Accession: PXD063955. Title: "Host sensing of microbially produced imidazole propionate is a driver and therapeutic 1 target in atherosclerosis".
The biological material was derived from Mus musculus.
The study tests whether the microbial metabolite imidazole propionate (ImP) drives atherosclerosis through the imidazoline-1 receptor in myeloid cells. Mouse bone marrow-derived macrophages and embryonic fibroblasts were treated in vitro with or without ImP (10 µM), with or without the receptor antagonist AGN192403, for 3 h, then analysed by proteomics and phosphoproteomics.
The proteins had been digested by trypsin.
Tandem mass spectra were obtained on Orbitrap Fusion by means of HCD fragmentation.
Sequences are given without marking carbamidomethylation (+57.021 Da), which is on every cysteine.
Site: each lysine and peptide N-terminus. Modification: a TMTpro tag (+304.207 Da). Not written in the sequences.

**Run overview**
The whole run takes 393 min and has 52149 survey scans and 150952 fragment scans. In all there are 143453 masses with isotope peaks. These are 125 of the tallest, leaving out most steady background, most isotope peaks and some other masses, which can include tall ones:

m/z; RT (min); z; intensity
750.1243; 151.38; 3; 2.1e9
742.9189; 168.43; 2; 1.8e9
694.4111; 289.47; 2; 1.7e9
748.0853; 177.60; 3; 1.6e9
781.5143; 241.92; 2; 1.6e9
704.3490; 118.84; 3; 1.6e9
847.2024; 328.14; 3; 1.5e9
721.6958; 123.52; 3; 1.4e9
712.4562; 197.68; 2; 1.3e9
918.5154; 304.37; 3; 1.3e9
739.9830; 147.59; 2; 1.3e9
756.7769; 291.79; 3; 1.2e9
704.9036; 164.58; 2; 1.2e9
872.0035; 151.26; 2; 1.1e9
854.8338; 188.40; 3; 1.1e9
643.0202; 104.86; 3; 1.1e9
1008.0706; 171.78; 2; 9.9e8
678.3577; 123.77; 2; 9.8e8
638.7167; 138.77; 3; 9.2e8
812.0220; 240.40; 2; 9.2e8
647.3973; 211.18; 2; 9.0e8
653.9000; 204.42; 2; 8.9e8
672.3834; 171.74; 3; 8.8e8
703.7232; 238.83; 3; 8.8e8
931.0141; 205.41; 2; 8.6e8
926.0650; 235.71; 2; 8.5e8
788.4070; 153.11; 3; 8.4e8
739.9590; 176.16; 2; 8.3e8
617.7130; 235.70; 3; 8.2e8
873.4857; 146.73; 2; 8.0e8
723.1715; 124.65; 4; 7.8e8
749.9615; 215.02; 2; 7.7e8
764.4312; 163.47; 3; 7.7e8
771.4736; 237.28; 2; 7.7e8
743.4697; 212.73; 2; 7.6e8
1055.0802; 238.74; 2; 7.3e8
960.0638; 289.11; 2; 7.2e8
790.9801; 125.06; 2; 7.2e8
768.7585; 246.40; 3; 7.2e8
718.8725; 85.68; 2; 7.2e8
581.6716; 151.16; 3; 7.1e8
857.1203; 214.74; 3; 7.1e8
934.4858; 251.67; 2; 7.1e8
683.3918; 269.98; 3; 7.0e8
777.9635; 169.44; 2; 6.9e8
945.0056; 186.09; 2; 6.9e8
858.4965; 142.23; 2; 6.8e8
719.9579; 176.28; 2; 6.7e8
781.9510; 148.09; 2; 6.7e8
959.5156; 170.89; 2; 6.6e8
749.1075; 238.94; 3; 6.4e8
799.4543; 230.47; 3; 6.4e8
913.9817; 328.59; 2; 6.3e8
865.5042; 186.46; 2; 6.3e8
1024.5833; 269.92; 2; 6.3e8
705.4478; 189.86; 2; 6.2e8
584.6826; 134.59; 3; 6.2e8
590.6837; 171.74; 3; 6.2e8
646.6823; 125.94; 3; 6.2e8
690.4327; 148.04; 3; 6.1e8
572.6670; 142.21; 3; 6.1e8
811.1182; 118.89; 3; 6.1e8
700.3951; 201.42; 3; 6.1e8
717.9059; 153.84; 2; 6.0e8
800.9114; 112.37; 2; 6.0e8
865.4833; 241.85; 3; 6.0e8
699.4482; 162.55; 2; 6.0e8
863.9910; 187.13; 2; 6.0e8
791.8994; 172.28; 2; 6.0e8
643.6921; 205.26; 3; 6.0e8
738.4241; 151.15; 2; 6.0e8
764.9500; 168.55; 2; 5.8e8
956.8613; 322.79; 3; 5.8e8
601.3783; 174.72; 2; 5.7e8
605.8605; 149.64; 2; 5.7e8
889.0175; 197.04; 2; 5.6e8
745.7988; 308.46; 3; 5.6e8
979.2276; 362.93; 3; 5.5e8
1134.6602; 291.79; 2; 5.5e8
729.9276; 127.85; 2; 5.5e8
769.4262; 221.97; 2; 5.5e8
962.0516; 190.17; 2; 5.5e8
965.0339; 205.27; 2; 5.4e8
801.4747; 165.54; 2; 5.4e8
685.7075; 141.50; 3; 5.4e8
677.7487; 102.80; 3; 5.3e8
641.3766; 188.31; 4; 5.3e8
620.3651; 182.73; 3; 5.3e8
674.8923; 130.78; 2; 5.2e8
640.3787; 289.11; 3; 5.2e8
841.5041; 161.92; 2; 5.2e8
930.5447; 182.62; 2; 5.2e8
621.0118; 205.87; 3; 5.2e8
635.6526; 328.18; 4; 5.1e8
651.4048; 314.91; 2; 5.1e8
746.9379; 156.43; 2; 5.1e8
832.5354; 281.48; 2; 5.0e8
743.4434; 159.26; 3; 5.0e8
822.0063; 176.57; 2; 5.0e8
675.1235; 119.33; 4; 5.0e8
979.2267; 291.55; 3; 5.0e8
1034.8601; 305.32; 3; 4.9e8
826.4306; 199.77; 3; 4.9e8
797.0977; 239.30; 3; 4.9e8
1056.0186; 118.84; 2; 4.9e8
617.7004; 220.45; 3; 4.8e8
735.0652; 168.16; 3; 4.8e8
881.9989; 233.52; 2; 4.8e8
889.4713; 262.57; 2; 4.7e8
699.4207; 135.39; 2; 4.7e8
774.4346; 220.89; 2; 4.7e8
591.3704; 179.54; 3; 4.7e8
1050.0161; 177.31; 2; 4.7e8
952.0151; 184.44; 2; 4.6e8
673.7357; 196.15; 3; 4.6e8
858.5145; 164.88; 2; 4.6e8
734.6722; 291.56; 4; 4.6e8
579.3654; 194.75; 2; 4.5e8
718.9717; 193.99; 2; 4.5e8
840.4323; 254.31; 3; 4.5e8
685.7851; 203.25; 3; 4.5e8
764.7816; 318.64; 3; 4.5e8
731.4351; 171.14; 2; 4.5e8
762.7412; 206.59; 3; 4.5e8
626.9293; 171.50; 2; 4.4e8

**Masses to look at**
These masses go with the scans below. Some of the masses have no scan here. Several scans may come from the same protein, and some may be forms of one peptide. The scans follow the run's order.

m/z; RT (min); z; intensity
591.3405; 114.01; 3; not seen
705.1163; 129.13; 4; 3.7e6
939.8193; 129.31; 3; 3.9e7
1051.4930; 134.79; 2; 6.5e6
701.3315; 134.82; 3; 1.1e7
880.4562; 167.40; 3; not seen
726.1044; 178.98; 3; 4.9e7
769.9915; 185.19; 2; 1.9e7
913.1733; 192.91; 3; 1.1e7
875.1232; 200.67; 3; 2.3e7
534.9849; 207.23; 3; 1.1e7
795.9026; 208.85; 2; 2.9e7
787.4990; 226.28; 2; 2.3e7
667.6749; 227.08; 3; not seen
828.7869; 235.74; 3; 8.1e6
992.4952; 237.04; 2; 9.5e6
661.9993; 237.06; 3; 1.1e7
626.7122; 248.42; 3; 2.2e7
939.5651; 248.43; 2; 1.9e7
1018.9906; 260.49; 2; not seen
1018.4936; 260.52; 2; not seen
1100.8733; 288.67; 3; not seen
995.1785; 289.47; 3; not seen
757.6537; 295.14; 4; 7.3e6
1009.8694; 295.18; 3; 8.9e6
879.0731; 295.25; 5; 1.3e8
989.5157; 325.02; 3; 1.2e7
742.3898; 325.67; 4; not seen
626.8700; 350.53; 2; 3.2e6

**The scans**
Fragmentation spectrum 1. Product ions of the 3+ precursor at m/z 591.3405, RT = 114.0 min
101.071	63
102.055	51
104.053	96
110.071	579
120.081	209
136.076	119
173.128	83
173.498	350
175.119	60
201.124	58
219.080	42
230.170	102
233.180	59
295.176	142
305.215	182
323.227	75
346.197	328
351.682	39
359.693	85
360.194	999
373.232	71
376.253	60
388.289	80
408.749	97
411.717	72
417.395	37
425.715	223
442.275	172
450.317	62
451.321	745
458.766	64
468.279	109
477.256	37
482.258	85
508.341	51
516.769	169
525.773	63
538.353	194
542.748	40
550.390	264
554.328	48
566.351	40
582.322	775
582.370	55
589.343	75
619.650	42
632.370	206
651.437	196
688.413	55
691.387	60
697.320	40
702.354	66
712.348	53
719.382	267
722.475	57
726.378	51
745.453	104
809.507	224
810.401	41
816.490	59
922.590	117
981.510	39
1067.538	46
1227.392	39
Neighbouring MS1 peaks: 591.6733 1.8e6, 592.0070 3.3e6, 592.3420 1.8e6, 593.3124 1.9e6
Best match: YNHMLSATVK
Match probability: 0.99
Protein: Condensin complex subunit 1 (Ncapd2, Q8K2Z4)
Ions assigned: b3 2+ 360.194, b2 582.322, y1 451.321, immonium H 110.071, b3 719.382, y2 550.390, y5 809.507, b4 2+ 425.715, y3 651.437, tag ion 305.215, b6-H2O 2+ 516.769, immonium Y 136.076, y6 922.590, b1 468.279, immonium M 104.053, b5 2+ 482.258, int. LS-CO 173.128, b3-NH3 702.354, b6 2+ 525.773, a3 691.387, int. LS 201.124, y4 722.475, a2 554.328, b3-NH3 2+ 351.682

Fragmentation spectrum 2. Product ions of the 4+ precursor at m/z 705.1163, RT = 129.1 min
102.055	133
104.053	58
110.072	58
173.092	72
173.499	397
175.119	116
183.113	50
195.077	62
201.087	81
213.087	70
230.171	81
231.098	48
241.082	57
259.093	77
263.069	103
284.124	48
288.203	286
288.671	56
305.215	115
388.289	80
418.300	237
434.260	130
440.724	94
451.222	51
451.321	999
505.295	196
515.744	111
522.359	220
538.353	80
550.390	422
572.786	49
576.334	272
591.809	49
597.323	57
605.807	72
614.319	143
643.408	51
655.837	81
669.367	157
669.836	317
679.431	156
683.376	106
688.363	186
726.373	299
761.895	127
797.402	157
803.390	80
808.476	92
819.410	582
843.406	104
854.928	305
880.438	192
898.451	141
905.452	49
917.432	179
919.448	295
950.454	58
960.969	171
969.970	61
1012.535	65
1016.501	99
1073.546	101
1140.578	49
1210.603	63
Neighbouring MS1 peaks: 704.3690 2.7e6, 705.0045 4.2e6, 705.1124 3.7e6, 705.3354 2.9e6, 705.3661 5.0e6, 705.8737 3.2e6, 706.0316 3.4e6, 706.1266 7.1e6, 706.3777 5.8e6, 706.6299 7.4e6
Best match: LPQEEGDHQIADAETAEEVK
Match probability: 0.99
Protein: Condensin complex subunit 1 (Ncapd2, Q8K2Z4)
Ions assigned: y1 451.321, b12 2+ 819.410, y2 550.390, b9 2+ 669.836, b13 2+ 854.928, b10 2+ 726.373, b14 2+ 919.448, b1 418.300, b15-H2O 2+ 960.969, y3 679.431, immonium E 102.055, b11 2+ 761.895, tag ion 305.215, b7 1073.546, y4 808.476, int. AE 201.087, int. EE 259.093, b8 2+ 605.807, int. TA 173.092, int. ET-H2O 213.087, b8 1210.603, b15 2+ 969.970, immonium H 110.072, int. EE-H2O 241.082, b3 643.408, int. ET 231.098

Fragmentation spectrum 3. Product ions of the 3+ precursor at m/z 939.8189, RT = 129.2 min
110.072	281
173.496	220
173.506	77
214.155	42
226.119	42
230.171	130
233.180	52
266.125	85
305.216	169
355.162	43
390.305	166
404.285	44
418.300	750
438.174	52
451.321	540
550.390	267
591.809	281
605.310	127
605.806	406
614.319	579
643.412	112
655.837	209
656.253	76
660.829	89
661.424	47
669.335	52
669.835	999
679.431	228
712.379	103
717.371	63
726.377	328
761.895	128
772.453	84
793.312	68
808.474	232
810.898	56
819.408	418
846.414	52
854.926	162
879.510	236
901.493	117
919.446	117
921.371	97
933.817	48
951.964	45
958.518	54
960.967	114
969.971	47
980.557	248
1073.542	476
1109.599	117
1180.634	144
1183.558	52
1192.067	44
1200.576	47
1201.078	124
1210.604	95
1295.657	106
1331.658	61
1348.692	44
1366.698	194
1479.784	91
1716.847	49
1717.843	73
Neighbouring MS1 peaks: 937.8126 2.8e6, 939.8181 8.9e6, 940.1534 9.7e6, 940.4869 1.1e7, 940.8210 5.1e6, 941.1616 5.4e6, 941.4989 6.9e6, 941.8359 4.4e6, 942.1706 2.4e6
Same neutral mass as scan 2, at another charge and at about the same time. Shared peaks include that scan's b12 2+, b13 2+, b14 2+, b15 2+, y1, y2, y3 and y4.
Best match: LPQEEGDHQIADAETAEEVK
Match probability: 0.99
Protein: Condensin complex subunit 1 (Ncapd2, Q8K2Z4)
Ions assigned: b9 2+ 669.835, b1 418.300, y1 451.321, b7 1073.542, b12 2+ 819.408, b8 2+ 605.806, b10 2+ 726.377, immonium H 110.072, y2 550.390, y6 980.557, y5 879.510, y4 808.474, y3 679.431, y10 1366.698, tag ion 305.216, a1 390.305, b13 2+ 854.926, y8 1180.634, b11 2+ 761.895, y19 2+ isotope 1201.078, b5 901.493, b14 2+ 919.446, y7 1109.599, b15-H2O 2+ 960.967, b3 643.412, y9 1295.657, b8 1210.604, y11 1479.784, b9-H2O 2+ 660.829, int. HQ 266.125, b4 772.453, int. PQEEGD 656.253, b10-H2O 2+ 717.371, b12-NH3 2+ 810.898, b6 958.518, int. GDHQ 438.174, b13-NH3 2+ 846.414, parent-H2O 3+ 933.817, b15 2+ 969.971, y3-H2O 661.424, y19 2+ 1200.576, y10-H2O 1348.692, y19-NH3 2+ 1192.067, int. PQE 355.162, int. PQ 226.119

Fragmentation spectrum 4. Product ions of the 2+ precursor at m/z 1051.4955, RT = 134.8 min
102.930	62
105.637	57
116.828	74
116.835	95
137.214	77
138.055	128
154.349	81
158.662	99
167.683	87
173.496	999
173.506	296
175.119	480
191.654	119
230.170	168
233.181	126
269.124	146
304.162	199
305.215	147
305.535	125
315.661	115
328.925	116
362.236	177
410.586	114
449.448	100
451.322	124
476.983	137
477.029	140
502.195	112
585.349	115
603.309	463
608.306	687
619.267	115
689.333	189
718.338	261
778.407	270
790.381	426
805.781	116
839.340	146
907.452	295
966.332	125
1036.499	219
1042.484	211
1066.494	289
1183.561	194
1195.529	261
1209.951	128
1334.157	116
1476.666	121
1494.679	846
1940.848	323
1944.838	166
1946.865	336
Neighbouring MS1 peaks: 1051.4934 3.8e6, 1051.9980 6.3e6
Best match: GMDGIEEFETGQGGSQR
Match probability: 0.99
Protein: Condensin complex subunit 1 (Ncapd2, Q8K2Z4)
Ions assigned: y14 1494.679, b3 608.306, y1 175.119, y8 790.381, b6 907.452, y10 1066.494, b5 778.407, y11 1195.529, b7 1036.499, parent-H2O 2+ 1042.484, b8 1183.561, y7 689.333, b1 362.236, tag ion 305.215, y14-H2O 1476.666

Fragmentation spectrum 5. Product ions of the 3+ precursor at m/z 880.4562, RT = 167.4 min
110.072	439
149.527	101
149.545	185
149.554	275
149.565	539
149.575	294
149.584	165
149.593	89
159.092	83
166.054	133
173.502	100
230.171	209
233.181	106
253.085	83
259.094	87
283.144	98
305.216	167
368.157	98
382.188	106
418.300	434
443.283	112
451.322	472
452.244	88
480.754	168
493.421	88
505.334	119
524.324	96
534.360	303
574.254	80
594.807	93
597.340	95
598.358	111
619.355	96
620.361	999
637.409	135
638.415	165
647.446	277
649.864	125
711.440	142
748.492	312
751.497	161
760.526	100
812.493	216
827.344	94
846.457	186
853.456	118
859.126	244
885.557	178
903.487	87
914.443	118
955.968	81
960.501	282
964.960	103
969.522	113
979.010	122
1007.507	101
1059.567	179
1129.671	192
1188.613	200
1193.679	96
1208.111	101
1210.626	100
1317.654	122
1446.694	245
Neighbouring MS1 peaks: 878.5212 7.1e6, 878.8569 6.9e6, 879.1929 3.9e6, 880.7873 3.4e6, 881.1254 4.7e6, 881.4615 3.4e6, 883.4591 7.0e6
Best match: LSDPEGGVEEEPFHTIM[Oxidation]K
Match probability: 0.99
Protein: Condensin complex subunit 1 (Ncapd2, Q8K2Z4)
Ions assigned: b3 620.361, y1 451.322, immonium H 110.072, b1 418.300, y4-CH4SO 748.492, y2-CH4SO 534.360, b7 960.501, y3-CH4SO 647.446, b11 1446.694, parent-CH4SO 3+ 859.126, y4 812.493, b9 1188.613, y7-CH4SO 1129.671, b5 846.457, b8 1059.567, y5-CH4SO 885.557, tag ion 305.216, y3 711.440, b10 1317.654, b2 505.334, b14 2+ 914.443, y2 598.358, int. PFH 382.188, b15 2+ 964.960, y7 1193.679, y7 2+ 597.340, int. EE 259.094, b6 903.487, b15-H2O 2+ 955.968

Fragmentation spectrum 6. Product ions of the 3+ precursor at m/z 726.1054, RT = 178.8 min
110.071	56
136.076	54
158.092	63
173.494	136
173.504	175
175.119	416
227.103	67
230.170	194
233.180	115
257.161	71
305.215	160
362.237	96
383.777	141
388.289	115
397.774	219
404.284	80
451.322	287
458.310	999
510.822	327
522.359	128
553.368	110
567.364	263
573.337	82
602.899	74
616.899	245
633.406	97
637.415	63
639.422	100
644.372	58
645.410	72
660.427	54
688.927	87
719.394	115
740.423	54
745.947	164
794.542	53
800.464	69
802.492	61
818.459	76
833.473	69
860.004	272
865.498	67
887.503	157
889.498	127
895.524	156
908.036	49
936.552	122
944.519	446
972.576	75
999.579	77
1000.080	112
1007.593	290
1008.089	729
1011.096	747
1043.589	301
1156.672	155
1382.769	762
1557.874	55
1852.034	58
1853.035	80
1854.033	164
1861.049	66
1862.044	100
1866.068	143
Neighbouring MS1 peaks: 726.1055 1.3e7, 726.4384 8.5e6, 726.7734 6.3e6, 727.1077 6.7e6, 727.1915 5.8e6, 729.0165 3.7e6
Best match: GKPEIVGSNLDALVR
Match probability: 0.99
Protein: Condensin complex subunit 1 (Ncapd2, Q8K2Z4)
Ions assigned: y4 458.310, y13 1382.769, y9 944.519, y1 175.119, b4 2+ 510.822, y10 1043.589, b11 2+ 860.004, b5 2+ 567.364, b6 2+ 616.899, b2 2+ 397.774, b9 2+ 745.947, tag ion 305.215, y8 887.503, b12 2+ 895.524, y11 1156.672, b1 362.237, b8 2+ 688.927, y5 573.337, b7 2+ 645.410, y2-NH3 257.161, y7 800.464, int. PE 227.103, y1-NH3 158.092, b10 2+ 802.492, b2 794.542, y14 2+ 908.036

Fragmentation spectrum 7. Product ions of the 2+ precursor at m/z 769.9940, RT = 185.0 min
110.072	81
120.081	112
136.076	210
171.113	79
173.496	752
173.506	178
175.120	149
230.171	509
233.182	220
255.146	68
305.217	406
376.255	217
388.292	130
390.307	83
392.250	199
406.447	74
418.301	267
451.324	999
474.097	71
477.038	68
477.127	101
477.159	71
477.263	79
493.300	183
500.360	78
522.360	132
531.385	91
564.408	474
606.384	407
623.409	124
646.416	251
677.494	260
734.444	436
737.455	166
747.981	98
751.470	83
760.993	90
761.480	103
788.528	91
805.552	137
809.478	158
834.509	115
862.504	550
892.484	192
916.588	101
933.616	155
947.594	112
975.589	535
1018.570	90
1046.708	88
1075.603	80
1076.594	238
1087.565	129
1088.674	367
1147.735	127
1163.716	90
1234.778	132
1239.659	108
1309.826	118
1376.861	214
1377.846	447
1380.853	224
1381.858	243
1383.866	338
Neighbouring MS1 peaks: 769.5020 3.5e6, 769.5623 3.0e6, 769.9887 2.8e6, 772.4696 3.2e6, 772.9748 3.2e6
Best match: STLQQLLK
Match probability: 0.99
Protein: Condensin complex subunit 1 (Ncapd2, Q8K2Z4)
Ions assigned: y1 451.324, b5 862.504, b6 975.589, y2 564.408, b4 734.444, b3 606.384, tag ion 305.217, b7 1088.674, y3 677.494, b1 392.250, b2 493.300, y5 933.616, y4 805.552, a5 834.509, a6 947.594, parent-NH3 2+ 761.480, y5-NH3 916.588, y4-NH3 788.528, parent-H2O 2+ 760.993, y6 1046.708

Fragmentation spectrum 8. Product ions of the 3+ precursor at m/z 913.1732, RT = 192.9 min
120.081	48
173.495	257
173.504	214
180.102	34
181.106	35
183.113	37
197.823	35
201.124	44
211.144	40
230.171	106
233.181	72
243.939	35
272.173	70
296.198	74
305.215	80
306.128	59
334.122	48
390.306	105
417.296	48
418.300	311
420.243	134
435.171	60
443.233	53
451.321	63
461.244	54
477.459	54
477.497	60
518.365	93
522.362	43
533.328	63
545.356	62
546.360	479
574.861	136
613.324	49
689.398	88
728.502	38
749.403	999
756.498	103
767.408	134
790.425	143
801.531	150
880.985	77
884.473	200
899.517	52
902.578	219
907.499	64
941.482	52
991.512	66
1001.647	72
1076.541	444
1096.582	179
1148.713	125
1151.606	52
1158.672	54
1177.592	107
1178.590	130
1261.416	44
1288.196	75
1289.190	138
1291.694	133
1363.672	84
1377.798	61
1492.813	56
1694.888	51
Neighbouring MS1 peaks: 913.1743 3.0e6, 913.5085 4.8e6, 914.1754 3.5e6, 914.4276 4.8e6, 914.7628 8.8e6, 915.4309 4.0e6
Best match: LQPLTSVDSDNDFVTPKPR
Match probability: 0.99
Protein: Condensin complex subunit 1 (Ncapd2, Q8K2Z4)
Ions assigned: b2 546.360, b1 418.300, y5 902.578, y17 2+ 1096.582, y4 801.531, y11 2+ 790.425, y7 2+ 574.861, y7 1148.713, a1 390.306, b4 756.498, a2 518.365, y9 2+ 689.398, tag ion 305.215, y6 1001.647, y2 272.173, y15 2+ 991.512, parent-NH3 3+ 907.499, y9 1377.798, y10 1492.813, b8 1158.672, y18-H2O 2+ 1151.606, y12 1694.888, int. PLTSVD 613.324, immonium F 120.081, a4 728.502

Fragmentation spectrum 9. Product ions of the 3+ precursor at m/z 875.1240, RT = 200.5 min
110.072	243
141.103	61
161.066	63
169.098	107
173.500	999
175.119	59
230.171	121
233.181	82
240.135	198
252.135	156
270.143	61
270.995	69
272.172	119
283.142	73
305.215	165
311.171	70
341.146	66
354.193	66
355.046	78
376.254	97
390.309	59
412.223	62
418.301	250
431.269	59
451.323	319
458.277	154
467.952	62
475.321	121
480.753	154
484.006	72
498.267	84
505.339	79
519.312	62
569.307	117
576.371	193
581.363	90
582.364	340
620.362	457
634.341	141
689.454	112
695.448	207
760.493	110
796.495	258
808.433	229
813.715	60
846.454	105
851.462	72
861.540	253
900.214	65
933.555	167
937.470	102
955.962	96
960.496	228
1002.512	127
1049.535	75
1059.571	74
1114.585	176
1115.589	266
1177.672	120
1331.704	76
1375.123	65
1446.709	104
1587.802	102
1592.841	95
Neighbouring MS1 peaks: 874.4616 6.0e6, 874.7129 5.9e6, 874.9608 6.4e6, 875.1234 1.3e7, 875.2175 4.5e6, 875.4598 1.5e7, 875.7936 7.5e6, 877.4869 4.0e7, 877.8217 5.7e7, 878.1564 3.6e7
Compared with scan 5, this peptide measures about 16.00 Da lighter. Recurring here: that scan's b1, b3, b5, b7, b8, b11 and y1. Moved by the same mass: scan 5's y2 to 582.364, y3 to 695.448, y4 to 796.495, y7 to 1177.672.
Best match: LSDPEGGVEEEPFHTIMK
Match probability: 0.99
Protein: Condensin complex subunit 1 (Ncapd2, Q8K2Z4)
Ions assigned: b3 620.362, y2 582.364, y1 451.323, y4 796.495, b1 418.301, immonium H 110.072, b7 960.496, y3 695.448, y5 933.555, tag ion 305.215, y5-H2O 2+ 458.277, y15 2+ 1002.512, y7 1177.672, b5 846.454, b11 1446.709, b15-H2O 2+ 955.962, b8 1059.571, int. PEGG 341.146, a1 390.309
Further peaks fit a co-eluting peptide: AVTIATPATAAPAAVSAATTTSAQEEPAAAPEPR (4+, m/z 874.46): y1 175.119, y2 272.172, b2 475.321, y4 498.267, y5 569.307, b3 576.371, b4 689.454, b5 760.493, y8 808.433, b6 861.540

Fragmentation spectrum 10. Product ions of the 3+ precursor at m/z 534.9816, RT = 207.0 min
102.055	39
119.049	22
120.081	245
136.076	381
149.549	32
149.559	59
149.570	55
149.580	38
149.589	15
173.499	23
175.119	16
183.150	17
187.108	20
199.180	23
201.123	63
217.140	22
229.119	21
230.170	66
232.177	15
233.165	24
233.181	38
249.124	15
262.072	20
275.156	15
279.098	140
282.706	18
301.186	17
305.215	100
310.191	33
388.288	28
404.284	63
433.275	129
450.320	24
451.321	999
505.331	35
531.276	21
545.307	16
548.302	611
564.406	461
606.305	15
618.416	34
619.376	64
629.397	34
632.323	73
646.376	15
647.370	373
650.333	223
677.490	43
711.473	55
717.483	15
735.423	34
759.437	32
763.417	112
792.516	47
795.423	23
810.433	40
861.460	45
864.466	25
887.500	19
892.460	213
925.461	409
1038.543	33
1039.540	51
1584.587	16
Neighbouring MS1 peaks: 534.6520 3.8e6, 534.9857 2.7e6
Best match: QDVYDLLK as its M+1 isotope
Match probability: 0.85
Protein: 26S proteasome non-ATPase regulatory subunit 1 (Psmd1, Q3TXS7)
Ions assigned: y1 451.321, b2 548.302, y2 564.406, b5 925.461, immonium Y 136.076, b3 647.370, int. YD 279.098, b1 433.275, tag ion 305.215, a3 619.376, int. DL-CO 201.123, b6 isotope 1039.540, y4 792.516, y3 677.490, b4 810.433, b6 1038.543, int. DL 229.119, b2-NH3 531.276, y2 2+ 282.706
Further peaks fit a co-eluting peptide: EDTLEFLK (3+, m/z 534.98): b3 650.333, y3 711.473, b4 763.417, b5 892.460

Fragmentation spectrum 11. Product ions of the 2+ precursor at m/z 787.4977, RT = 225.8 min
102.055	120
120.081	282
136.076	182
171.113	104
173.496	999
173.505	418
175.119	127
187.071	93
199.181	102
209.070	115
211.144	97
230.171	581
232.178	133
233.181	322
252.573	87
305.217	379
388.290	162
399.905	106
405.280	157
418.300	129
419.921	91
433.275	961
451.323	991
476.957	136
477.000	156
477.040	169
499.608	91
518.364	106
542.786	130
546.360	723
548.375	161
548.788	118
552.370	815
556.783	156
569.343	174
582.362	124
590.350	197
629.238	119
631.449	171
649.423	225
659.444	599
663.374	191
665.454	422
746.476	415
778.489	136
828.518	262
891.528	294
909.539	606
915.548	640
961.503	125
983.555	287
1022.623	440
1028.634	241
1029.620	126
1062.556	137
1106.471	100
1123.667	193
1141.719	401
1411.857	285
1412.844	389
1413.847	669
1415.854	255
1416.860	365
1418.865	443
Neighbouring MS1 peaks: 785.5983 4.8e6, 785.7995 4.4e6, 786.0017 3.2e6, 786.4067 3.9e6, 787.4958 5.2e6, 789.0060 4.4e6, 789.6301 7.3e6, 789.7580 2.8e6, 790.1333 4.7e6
Best match: QLLSYITK
Match probability: 0.99
Protein: Condensin complex subunit 1 (Ncapd2, Q8K2Z4)
Ions assigned: y1 451.323, b1 433.275, y2 552.370, b2 546.360, y5 915.548, b5 909.539, b3 659.444, b6 1022.623, y3 665.454, b4 746.476, y7 1141.719, tag ion 305.217, b5-H2O 891.528, y4 828.518, y6 1028.634, b7 1123.667, immonium Y 136.076, a3 631.449, a1 405.280, parent-H2O 2+ 778.489, a2 518.364

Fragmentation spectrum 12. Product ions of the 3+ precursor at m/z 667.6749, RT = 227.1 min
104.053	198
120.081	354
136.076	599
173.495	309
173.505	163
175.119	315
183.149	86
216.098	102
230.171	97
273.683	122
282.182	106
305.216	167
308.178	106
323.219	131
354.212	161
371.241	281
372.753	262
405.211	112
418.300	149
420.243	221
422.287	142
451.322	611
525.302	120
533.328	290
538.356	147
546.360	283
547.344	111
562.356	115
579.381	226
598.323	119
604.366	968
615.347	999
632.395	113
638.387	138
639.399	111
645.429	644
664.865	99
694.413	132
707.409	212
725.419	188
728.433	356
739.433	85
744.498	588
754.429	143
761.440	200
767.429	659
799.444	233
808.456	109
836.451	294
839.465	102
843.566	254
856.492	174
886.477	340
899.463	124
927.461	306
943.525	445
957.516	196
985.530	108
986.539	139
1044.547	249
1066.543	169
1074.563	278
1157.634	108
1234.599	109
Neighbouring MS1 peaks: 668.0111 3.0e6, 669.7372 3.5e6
Best match: DLAYCMSQLPLTER
Match probability: 0.99
Protein: Condensin complex subunit 1 (Ncapd2, Q8K2Z4)
Ions assigned: y5 615.347, b3 604.366, b4 767.429, immonium Y 136.076, y8 943.525, y6 728.433, y1 175.119, b5 927.461, b2 533.328, y9 1074.563, b1 420.243, immonium M 104.053, y7 856.492, tag ion 305.216, a5 899.463, y5-NH3 598.323, y3 405.211, y10 1234.599, y5 2+ 308.178, int. SQ 216.098, y7-NH3 839.465, a4 739.433

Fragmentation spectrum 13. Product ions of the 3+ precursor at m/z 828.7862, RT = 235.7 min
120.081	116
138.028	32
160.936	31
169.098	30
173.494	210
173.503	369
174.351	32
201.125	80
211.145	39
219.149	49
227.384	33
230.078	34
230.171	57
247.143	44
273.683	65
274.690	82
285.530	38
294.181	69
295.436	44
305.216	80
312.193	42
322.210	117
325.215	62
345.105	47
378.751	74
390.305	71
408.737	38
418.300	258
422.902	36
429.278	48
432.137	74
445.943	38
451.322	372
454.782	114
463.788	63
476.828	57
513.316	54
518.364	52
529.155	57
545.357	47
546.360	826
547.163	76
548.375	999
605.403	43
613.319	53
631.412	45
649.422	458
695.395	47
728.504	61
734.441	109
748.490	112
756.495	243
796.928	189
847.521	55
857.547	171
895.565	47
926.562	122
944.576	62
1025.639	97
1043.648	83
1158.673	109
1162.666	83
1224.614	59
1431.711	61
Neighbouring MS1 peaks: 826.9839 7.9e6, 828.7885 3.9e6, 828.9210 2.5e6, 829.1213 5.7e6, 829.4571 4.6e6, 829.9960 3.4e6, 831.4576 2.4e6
Relative to scan 8, the neutral mass is about 253.16 Da lighter. Shared peaks include that scan's b1, b2, b4 and b8. Moved by the same mass: scan 8's y4 to 548.375 (y2 here), y5 to 649.422 (y3 here), y6 to 748.490 (y4 here), y7 to 895.565 (y5 here).
Best match: LQPLTSVDSDNDFVTPK
Match probability: 0.99
Protein: Condensin complex subunit 1 (Ncapd2, Q8K2Z4)
Ions assigned: y2 548.375, b2 546.360, y3 649.422, y1 451.322, b1 418.300, b4 756.495, b5 857.547, b6-H2O 926.562, immonium F 120.081, y4 748.490, b8 1158.673, b7-H2O 1025.639, b7 1043.648, y2 2+ 274.690, tag ion 305.216, int. VT 201.125, int. DSDN 432.137, a1 390.305, int. PLT-H2O 294.181, b6 944.576, y3 2+ 325.215, a4 728.504, int. PLTSVD 613.319, a2 518.364, int. DND 345.105, y5 895.565, y3-H2O 631.412, int. PLT 312.193, int. PL 211.145, int. DN 230.078

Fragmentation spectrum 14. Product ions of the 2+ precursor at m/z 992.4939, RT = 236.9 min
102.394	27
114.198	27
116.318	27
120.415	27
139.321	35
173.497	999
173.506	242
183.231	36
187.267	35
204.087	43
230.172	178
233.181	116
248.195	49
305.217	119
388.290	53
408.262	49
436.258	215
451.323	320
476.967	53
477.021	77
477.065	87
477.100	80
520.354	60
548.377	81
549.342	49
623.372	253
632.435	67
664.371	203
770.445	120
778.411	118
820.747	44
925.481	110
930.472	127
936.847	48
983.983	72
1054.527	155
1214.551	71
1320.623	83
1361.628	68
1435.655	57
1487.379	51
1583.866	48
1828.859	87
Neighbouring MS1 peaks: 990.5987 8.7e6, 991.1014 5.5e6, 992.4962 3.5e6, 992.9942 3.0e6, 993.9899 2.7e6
Best match: MLDNFECFGDK
Match probability: 0.99
Protein: Condensin complex subunit 1 (Ncapd2, Q8K2Z4)
Ions assigned: y1 451.323, y3 623.372, b1 436.258, b3 664.371, b6 1054.527, y5 930.472, y4 770.445, tag ion 305.217, b4 778.411, b5 925.481, y8 1320.623, parent-NH3 2+ 983.983, b7 1214.551, b8 1361.628, y9 1435.655, a1 408.262, b2 549.342

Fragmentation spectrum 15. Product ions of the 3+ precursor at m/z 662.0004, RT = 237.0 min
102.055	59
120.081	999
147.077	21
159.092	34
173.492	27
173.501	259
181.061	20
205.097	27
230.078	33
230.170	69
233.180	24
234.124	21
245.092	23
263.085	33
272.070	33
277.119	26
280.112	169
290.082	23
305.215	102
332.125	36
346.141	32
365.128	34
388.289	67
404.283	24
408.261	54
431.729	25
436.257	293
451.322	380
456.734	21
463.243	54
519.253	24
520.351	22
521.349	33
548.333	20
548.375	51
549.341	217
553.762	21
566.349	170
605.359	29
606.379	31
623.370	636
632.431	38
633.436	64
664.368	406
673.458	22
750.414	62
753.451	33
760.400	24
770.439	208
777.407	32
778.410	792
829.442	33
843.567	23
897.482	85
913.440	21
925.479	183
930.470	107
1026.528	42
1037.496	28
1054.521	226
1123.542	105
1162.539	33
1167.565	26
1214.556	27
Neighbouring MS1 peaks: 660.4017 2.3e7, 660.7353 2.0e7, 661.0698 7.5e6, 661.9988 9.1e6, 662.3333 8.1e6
The same neutral mass as scan 14, at another charge and at about the same time. The peaks in common include that scan's b4, b5, b6, b7, y1, y3, y4 and y5.
Best match: MLDNFECFGDK
Match probability: 0.99
Protein: Condensin complex subunit 1 (Ncapd2, Q8K2Z4)
Ions assigned: immonium F 120.081, b4 778.410, y3 623.370, b3 664.368, y1 451.322, b1 436.257, b6 1054.521, b2 549.341, y4 770.439, b5 925.479, y2 566.349, y5 930.470, tag ion 305.215, a5 897.482, a4 750.414, immonium E 102.055, a1 408.261, a6 1026.528, int. CFG 365.128, a2 521.349, int. DN 230.078, int. EC-H2O 272.070, y3-H2O 605.359, b6-NH3 1037.496, b7 1214.556, int. FG 205.097, int. FE 277.119, b4-H2O 760.400, int. EC 290.082, y5-H2O 2+ 456.734, y5-NH3 913.440, y2-H2O 548.333

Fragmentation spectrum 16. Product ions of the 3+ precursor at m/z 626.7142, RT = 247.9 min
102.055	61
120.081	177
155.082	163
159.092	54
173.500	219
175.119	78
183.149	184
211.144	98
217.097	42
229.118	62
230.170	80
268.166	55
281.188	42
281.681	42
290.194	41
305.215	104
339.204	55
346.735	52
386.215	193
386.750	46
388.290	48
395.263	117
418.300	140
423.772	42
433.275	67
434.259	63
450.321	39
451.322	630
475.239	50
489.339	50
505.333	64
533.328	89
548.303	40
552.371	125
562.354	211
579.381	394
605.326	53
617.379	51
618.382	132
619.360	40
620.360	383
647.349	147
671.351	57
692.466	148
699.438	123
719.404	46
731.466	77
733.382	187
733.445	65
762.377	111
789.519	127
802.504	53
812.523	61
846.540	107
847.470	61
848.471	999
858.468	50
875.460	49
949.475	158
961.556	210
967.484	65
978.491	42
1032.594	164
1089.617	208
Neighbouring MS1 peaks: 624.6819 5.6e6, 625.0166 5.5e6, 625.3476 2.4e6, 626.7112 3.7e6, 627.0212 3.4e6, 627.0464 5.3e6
Best match: LSDIDLAGPLQK
Match probability: 0.99
Protein: Condensin complex subunit 1 (Ncapd2, Q8K2Z4)
Ions assigned: b5 848.471, y1 451.322, y2 579.381, b3 620.360, y2-NH3 562.354, b6 961.556, b8 1089.617, int. PL-CO 183.149, b7 1032.594, int. GP 155.082, y3 692.466, b1 418.300, y4 789.519, y4 2+ 395.263, y5 846.540, tag ion 305.215, int. PL 211.144, b4 733.445, b2 505.333, int. DI 229.118, int. PLQ 339.204, int. GPL 268.166, y3 2+ 346.735, y4-NH3 2+ 386.750, y2-NH3 2+ 281.681, y5 2+ 423.772, y2 2+ 290.194
Further peaks fit a co-eluting peptide: AIELATTLDGSLTNR (3+, m/z 627.02): y1 175.119, b2 489.339, b3 618.382, y6 647.349, b4 731.466, y7 762.377, b5 802.504, y8 875.460

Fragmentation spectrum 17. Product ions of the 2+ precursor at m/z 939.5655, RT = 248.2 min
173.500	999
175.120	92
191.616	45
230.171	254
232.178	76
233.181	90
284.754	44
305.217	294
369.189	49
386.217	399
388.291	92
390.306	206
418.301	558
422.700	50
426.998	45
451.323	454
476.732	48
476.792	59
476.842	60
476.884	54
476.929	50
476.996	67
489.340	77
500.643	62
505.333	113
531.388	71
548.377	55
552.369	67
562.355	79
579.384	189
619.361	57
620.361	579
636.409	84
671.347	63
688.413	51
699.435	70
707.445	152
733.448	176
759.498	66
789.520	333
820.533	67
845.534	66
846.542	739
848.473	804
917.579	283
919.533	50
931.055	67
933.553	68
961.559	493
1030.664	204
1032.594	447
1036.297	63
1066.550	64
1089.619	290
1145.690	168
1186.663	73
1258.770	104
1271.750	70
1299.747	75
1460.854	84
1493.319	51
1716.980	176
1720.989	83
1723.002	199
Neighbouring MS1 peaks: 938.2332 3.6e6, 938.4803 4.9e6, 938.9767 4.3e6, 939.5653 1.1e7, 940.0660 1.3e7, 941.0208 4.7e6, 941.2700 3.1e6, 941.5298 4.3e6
The same neutral mass as scan 16, in a different charge state and at about the same time. Shared peaks include scan 16's b5, b6, b7, b8, y1, y2, y4 and y5.
Best match: LSDIDLAGPLQK
Match probability: 0.99
Protein: Condensin complex subunit 1 (Ncapd2, Q8K2Z4)
Ions assigned: b5 848.473, y5 846.542, b3 620.361, b1 418.301, b6 961.559, y1 451.323, b7 1032.594, y4 789.520, tag ion 305.217, b8 1089.619, y6 917.579, a1 390.306, y7 1030.664, y2 579.384, b4 733.448, y8 1145.690, b2 505.333, y9 1258.770, y2-NH3 562.355, b10 1299.747, b9 1186.663, parent-NH3 2+ 931.055

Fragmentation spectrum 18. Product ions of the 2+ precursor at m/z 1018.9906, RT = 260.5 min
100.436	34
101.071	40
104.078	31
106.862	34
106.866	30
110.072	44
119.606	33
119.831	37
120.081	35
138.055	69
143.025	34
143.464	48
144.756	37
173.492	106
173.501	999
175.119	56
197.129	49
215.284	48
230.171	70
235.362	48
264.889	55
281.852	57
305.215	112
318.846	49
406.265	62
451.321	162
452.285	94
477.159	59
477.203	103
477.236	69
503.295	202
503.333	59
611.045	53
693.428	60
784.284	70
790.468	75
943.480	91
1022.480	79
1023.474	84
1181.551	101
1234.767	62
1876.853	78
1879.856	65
Best match: FCMISAPFCDSQLR as its M+1 isotope
Match probability: 0.85
Protein: Condensin complex subunit 1 (Ncapd2, Q8K2Z4)
Ions assigned: y4 503.295, tag ion 305.215, b1 452.285, b5 943.480, y8 1022.480, y1 175.119, immonium Q 101.071, immonium F 120.081

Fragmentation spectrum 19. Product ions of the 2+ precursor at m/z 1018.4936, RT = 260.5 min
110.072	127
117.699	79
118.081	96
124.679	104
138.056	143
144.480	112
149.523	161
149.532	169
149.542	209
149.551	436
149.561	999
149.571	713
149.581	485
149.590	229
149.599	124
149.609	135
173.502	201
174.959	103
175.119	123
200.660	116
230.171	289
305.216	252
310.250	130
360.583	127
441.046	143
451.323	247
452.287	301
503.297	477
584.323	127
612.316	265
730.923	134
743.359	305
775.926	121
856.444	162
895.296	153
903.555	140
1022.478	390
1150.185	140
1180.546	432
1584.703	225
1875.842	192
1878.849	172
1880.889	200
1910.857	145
Best match: FCMISAPFCDSQLR
Match probability: 0.99
Protein: Condensin complex subunit 1 (Ncapd2, Q8K2Z4)
Ions assigned: y4 503.297, y10 1180.546, y8 1022.478, b3 743.359, b1 452.287, b2 612.316, tag ion 305.216, y13 1584.703, b4 856.444, a2 584.323, y1 175.119

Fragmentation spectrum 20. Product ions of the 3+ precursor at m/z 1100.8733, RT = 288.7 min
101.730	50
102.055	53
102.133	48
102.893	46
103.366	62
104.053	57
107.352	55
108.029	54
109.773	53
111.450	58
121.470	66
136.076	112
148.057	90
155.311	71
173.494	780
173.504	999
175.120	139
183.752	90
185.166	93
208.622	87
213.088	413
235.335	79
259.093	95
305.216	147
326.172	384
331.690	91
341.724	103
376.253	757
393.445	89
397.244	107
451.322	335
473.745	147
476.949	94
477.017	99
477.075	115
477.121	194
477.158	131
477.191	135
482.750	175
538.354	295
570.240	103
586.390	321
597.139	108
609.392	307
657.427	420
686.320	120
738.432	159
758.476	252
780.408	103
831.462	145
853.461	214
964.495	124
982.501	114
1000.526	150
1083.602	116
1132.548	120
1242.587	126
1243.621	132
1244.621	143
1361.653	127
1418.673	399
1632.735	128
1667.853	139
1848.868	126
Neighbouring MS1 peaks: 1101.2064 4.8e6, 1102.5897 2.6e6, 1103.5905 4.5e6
Best match: TASSETTMEEELGLVGGATADDTEAELIR
Match probability: 0.90
Protein: Condensin complex subunit 1 (Ncapd2, Q8K2Z4)
Ions assigned: y14 1418.673, y8 2+ 473.745, tag ion 305.216, y7 831.462, y1 175.120, y13 1361.653, b9 1242.587, b7-H2O 964.495, y10 1132.548, b7 982.501, b5 780.408, immonium M 104.053, immonium E 102.055
Further peaks fit a co-eluting peptide: APLATGEDDDDEVPDLVENFDEASK (3+, m/z 1100.54): y1 451.322, y2 538.354, b3 586.390, y3 609.392, b4 657.427, y4 738.432, b5 758.476, y5 853.461, y6 1000.526, y8 1243.621, y12 1667.853

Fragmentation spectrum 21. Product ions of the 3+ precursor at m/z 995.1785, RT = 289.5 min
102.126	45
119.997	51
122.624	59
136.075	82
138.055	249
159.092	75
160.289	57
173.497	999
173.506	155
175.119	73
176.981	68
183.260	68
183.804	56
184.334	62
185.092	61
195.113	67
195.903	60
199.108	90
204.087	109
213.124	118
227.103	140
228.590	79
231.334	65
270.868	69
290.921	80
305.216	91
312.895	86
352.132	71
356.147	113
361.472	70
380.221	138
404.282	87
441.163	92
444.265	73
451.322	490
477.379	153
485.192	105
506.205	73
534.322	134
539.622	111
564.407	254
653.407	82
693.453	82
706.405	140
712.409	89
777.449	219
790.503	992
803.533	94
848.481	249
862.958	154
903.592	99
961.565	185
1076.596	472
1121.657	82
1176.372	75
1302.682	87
Best match: SAAATAALDPEEEWDAM[Oxidation]LPELK as its M+1 isotope
Match probability: 0.99
Protein: Condensin complex subunit 1 (Ncapd2, Q8K2Z4)
Ions assigned: y4 790.503, y1 451.322, b9 1076.596, y2 564.407, b7 848.481, b6 777.449, b8 961.565, b5 706.405, int. PE 227.103, b3 534.322, int. PEE 356.147, int. PEEE 485.192, y5 903.592, tag ion 305.216, int. PE-CO 199.108, b11 1302.682, y3 693.453, y7 1121.657, immonium W 159.092

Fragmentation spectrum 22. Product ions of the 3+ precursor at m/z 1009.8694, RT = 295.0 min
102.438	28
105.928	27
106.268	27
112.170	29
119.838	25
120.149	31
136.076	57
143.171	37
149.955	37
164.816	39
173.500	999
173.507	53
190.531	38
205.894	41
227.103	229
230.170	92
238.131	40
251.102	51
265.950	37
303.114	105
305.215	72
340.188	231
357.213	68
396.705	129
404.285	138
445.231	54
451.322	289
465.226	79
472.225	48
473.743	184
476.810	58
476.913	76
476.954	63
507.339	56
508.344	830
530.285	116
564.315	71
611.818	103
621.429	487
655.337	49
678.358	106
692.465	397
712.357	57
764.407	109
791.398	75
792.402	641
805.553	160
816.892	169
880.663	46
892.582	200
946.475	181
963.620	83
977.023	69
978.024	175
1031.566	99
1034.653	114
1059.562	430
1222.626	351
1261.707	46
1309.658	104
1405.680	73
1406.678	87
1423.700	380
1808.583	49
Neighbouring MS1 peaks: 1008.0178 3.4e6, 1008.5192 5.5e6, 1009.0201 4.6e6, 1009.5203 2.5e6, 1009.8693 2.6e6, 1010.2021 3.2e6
Best match: VCNNPGLYSNPELCAAASLALGK
Match probability: 0.99
Protein: Condensin complex subunit 1 (Ncapd2, Q8K2Z4)
Ions assigned: y2 508.344, b4 792.402, y3 621.429, b7 1059.562, y4 692.465, b10 1423.700, b8 1222.626, y1 451.322, int. PEL 340.188, int. PE 227.103, y6 892.582, b6 946.475, y5 805.553, b1 404.285, y8 1034.653, a4 764.407, b3 678.358, int. CAA 303.114, b9 1309.658, a7 1031.566, b10-NH3 1406.678, y7 963.620, b10-H2O 1405.680, tag ion 305.215, b2 564.315, immonium Y 136.076, int. YS 251.102

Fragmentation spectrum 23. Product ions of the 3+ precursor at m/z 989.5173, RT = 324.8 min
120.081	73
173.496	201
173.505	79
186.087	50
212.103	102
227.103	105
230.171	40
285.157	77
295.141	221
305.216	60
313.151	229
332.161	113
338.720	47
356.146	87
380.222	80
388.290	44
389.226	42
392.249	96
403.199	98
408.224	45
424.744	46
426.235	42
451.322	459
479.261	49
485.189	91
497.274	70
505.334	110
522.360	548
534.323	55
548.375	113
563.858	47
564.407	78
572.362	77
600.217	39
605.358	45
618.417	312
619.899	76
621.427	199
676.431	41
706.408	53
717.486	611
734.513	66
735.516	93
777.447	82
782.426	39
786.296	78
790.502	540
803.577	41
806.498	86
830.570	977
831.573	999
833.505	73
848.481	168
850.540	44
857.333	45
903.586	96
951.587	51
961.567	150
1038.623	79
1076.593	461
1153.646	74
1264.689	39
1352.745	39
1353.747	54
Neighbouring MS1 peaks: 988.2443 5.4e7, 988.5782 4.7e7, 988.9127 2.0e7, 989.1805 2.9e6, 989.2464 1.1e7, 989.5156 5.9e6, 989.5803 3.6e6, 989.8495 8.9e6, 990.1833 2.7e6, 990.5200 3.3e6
Best match: SAAATAALDPEEEWDAMLPELK
Match probability: 0.99
Protein: Condensin complex subunit 1 (Ncapd2, Q8K2Z4)
Ions assigned: y4 790.502, b9 1076.593, y1 451.322, b7 848.481, b8 961.567, y5 903.586, b1 392.249, int. PEEE 485.189, int. PEE 356.146, b6 777.447, int. PEEEWD 786.296, y2 564.407, tag ion 305.216, b3 534.323, b5 706.408, b4 605.358

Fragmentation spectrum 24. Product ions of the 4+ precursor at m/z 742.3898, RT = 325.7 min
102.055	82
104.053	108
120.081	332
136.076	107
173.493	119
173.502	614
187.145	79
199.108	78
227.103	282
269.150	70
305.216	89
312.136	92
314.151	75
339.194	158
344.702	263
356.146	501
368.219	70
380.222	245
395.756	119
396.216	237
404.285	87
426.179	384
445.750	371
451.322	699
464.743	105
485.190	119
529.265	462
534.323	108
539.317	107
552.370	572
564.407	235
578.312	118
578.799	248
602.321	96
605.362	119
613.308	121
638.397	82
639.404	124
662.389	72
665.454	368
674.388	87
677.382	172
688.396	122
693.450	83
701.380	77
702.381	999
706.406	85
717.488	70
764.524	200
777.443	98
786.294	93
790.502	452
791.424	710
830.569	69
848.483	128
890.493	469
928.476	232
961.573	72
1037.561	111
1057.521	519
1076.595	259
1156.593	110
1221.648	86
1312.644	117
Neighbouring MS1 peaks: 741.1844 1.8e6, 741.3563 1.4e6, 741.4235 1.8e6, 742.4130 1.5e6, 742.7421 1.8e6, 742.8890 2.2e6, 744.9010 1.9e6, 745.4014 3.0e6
The same neutral mass as scan 23, at another charge. The peaks in common include scan 23's b5, b6, b7, b8, b9, y1, y2 and y4.
Best match: SAAATAALDPEEEWDAMLPELK
Match probability: 0.99
Protein: Condensin complex subunit 1 (Ncapd2, Q8K2Z4)
Ions assigned: y1 451.322, y4 790.502, b9 1076.595, y2 564.407, b7 848.483, b5-H2O 688.396, b4 605.362, y4 2+ 395.756, b3 534.323, immonium M 104.053, b6 777.443, tag ion 305.216, b5 706.406, y3 693.450, immonium E 102.055, b8 961.573
Further peaks fit a co-eluting peptide: SFYPEEVSSMVLTK (3+, m/z 742.41): b2 539.317, y2 552.370, y3 665.454, b3 702.381, y4 764.524, b5 928.476, b6 1057.521, b7 1156.593

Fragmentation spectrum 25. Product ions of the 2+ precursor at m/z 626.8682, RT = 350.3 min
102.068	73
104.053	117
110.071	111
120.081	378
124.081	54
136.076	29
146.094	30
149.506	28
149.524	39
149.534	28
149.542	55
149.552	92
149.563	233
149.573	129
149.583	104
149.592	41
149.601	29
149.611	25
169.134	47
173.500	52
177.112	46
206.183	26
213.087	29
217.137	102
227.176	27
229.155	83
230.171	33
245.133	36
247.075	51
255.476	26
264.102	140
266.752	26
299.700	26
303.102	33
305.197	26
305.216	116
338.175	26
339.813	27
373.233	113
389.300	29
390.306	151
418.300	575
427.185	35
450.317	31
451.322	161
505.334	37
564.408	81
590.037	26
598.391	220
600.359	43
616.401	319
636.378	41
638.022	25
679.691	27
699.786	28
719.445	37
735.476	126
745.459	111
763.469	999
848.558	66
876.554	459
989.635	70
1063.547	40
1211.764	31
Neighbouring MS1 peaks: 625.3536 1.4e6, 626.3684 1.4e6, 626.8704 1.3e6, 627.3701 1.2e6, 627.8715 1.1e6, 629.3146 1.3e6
Best match: LPTFLLMN
Match probability: 0.95
Protein: Condensin complex subunit 1 (Ncapd2, Q8K2Z4)
Ions assigned: b4 763.469, b1 418.300, b5 876.554, immonium F 120.081, b3 616.401, b3-H2O 598.391, a1 390.306, y2 264.102, a4 735.476, immonium M 104.053, tag ion 305.216, b4-H2O 745.459, int. LM-CO 217.137, b6 989.635, a5 848.558, y2-NH3 247.075, int. LM 245.133, int. LL 227.176

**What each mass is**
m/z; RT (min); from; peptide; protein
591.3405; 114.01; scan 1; YNHMLSATVK; Ncapd2
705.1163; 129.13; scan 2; LPQEEGDHQIADAETAEEVK; Ncapd2
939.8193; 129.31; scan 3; LPQEEGDHQIADAETAEEVK; Ncapd2
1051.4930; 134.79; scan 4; GMDGIEEFETGQGGSQR; Ncapd2
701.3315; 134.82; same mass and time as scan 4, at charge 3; GMDGIEEFETGQGGSQR; Ncapd2
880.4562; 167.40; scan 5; LSDPEGGVEEEPFHTIM[Oxidation]K; Ncapd2
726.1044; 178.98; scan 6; GKPEIVGSNLDALVR; Ncapd2
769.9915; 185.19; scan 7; STLQQLLK; Ncapd2
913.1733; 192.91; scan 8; LQPLTSVDSDNDFVTPKPR; Ncapd2
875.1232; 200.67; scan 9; LSDPEGGVEEEPFHTIMK; Ncapd2
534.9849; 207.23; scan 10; QDVYDLLK as its M+1 isotope; Psmd1
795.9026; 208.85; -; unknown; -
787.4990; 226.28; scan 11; QLLSYITK; Ncapd2
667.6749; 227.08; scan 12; DLAYCMSQLPLTER; Ncapd2
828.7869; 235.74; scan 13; LQPLTSVDSDNDFVTPK; Ncapd2
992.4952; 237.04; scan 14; MLDNFECFGDK; Ncapd2
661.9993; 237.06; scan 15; MLDNFECFGDK; Ncapd2
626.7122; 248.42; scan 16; LSDIDLAGPLQK; Ncapd2
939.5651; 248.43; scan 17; LSDIDLAGPLQK; Ncapd2
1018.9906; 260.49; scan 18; FCMISAPFCDSQLR as its M+1 isotope; Ncapd2
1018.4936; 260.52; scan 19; FCMISAPFCDSQLR; Ncapd2
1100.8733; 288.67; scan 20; TASSETTMEEELGLVGGATADDTEAELIR; Ncapd2
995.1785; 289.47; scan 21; SAAATAALDPEEEWDAM[Oxidation]LPELK as its M+1 isotope; Ncapd2
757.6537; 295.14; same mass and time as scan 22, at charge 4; VCNNPGLYSNPELCAAASLALGK; Ncapd2
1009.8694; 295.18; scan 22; VCNNPGLYSNPELCAAASLALGK; Ncapd2
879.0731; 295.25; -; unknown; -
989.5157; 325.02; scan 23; SAAATAALDPEEEWDAMLPELK; Ncapd2
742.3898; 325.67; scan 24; SAAATAALDPEEEWDAMLPELK; Ncapd2
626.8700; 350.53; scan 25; LPTFLLMN; Ncapd2

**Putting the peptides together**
- Scans 1, 2, 3, 4, 5, 6, 7, 8, 9, 11, 12, 13, 14, 15, 16, 17, 18, 19, 20, 21, 22, 23, 24 and 25: 17 peptides of Condensin complex subunit 1 (Ncapd2, Q8K2Z4). These scans cover residues 234-243, 441-452, 466-515, 774-788, 907-914, 959-987, 1011-1047, 1164-1189, 1215-1228, 1233-1243, 1286-1302 and 1315-1333 of its 1392 residues.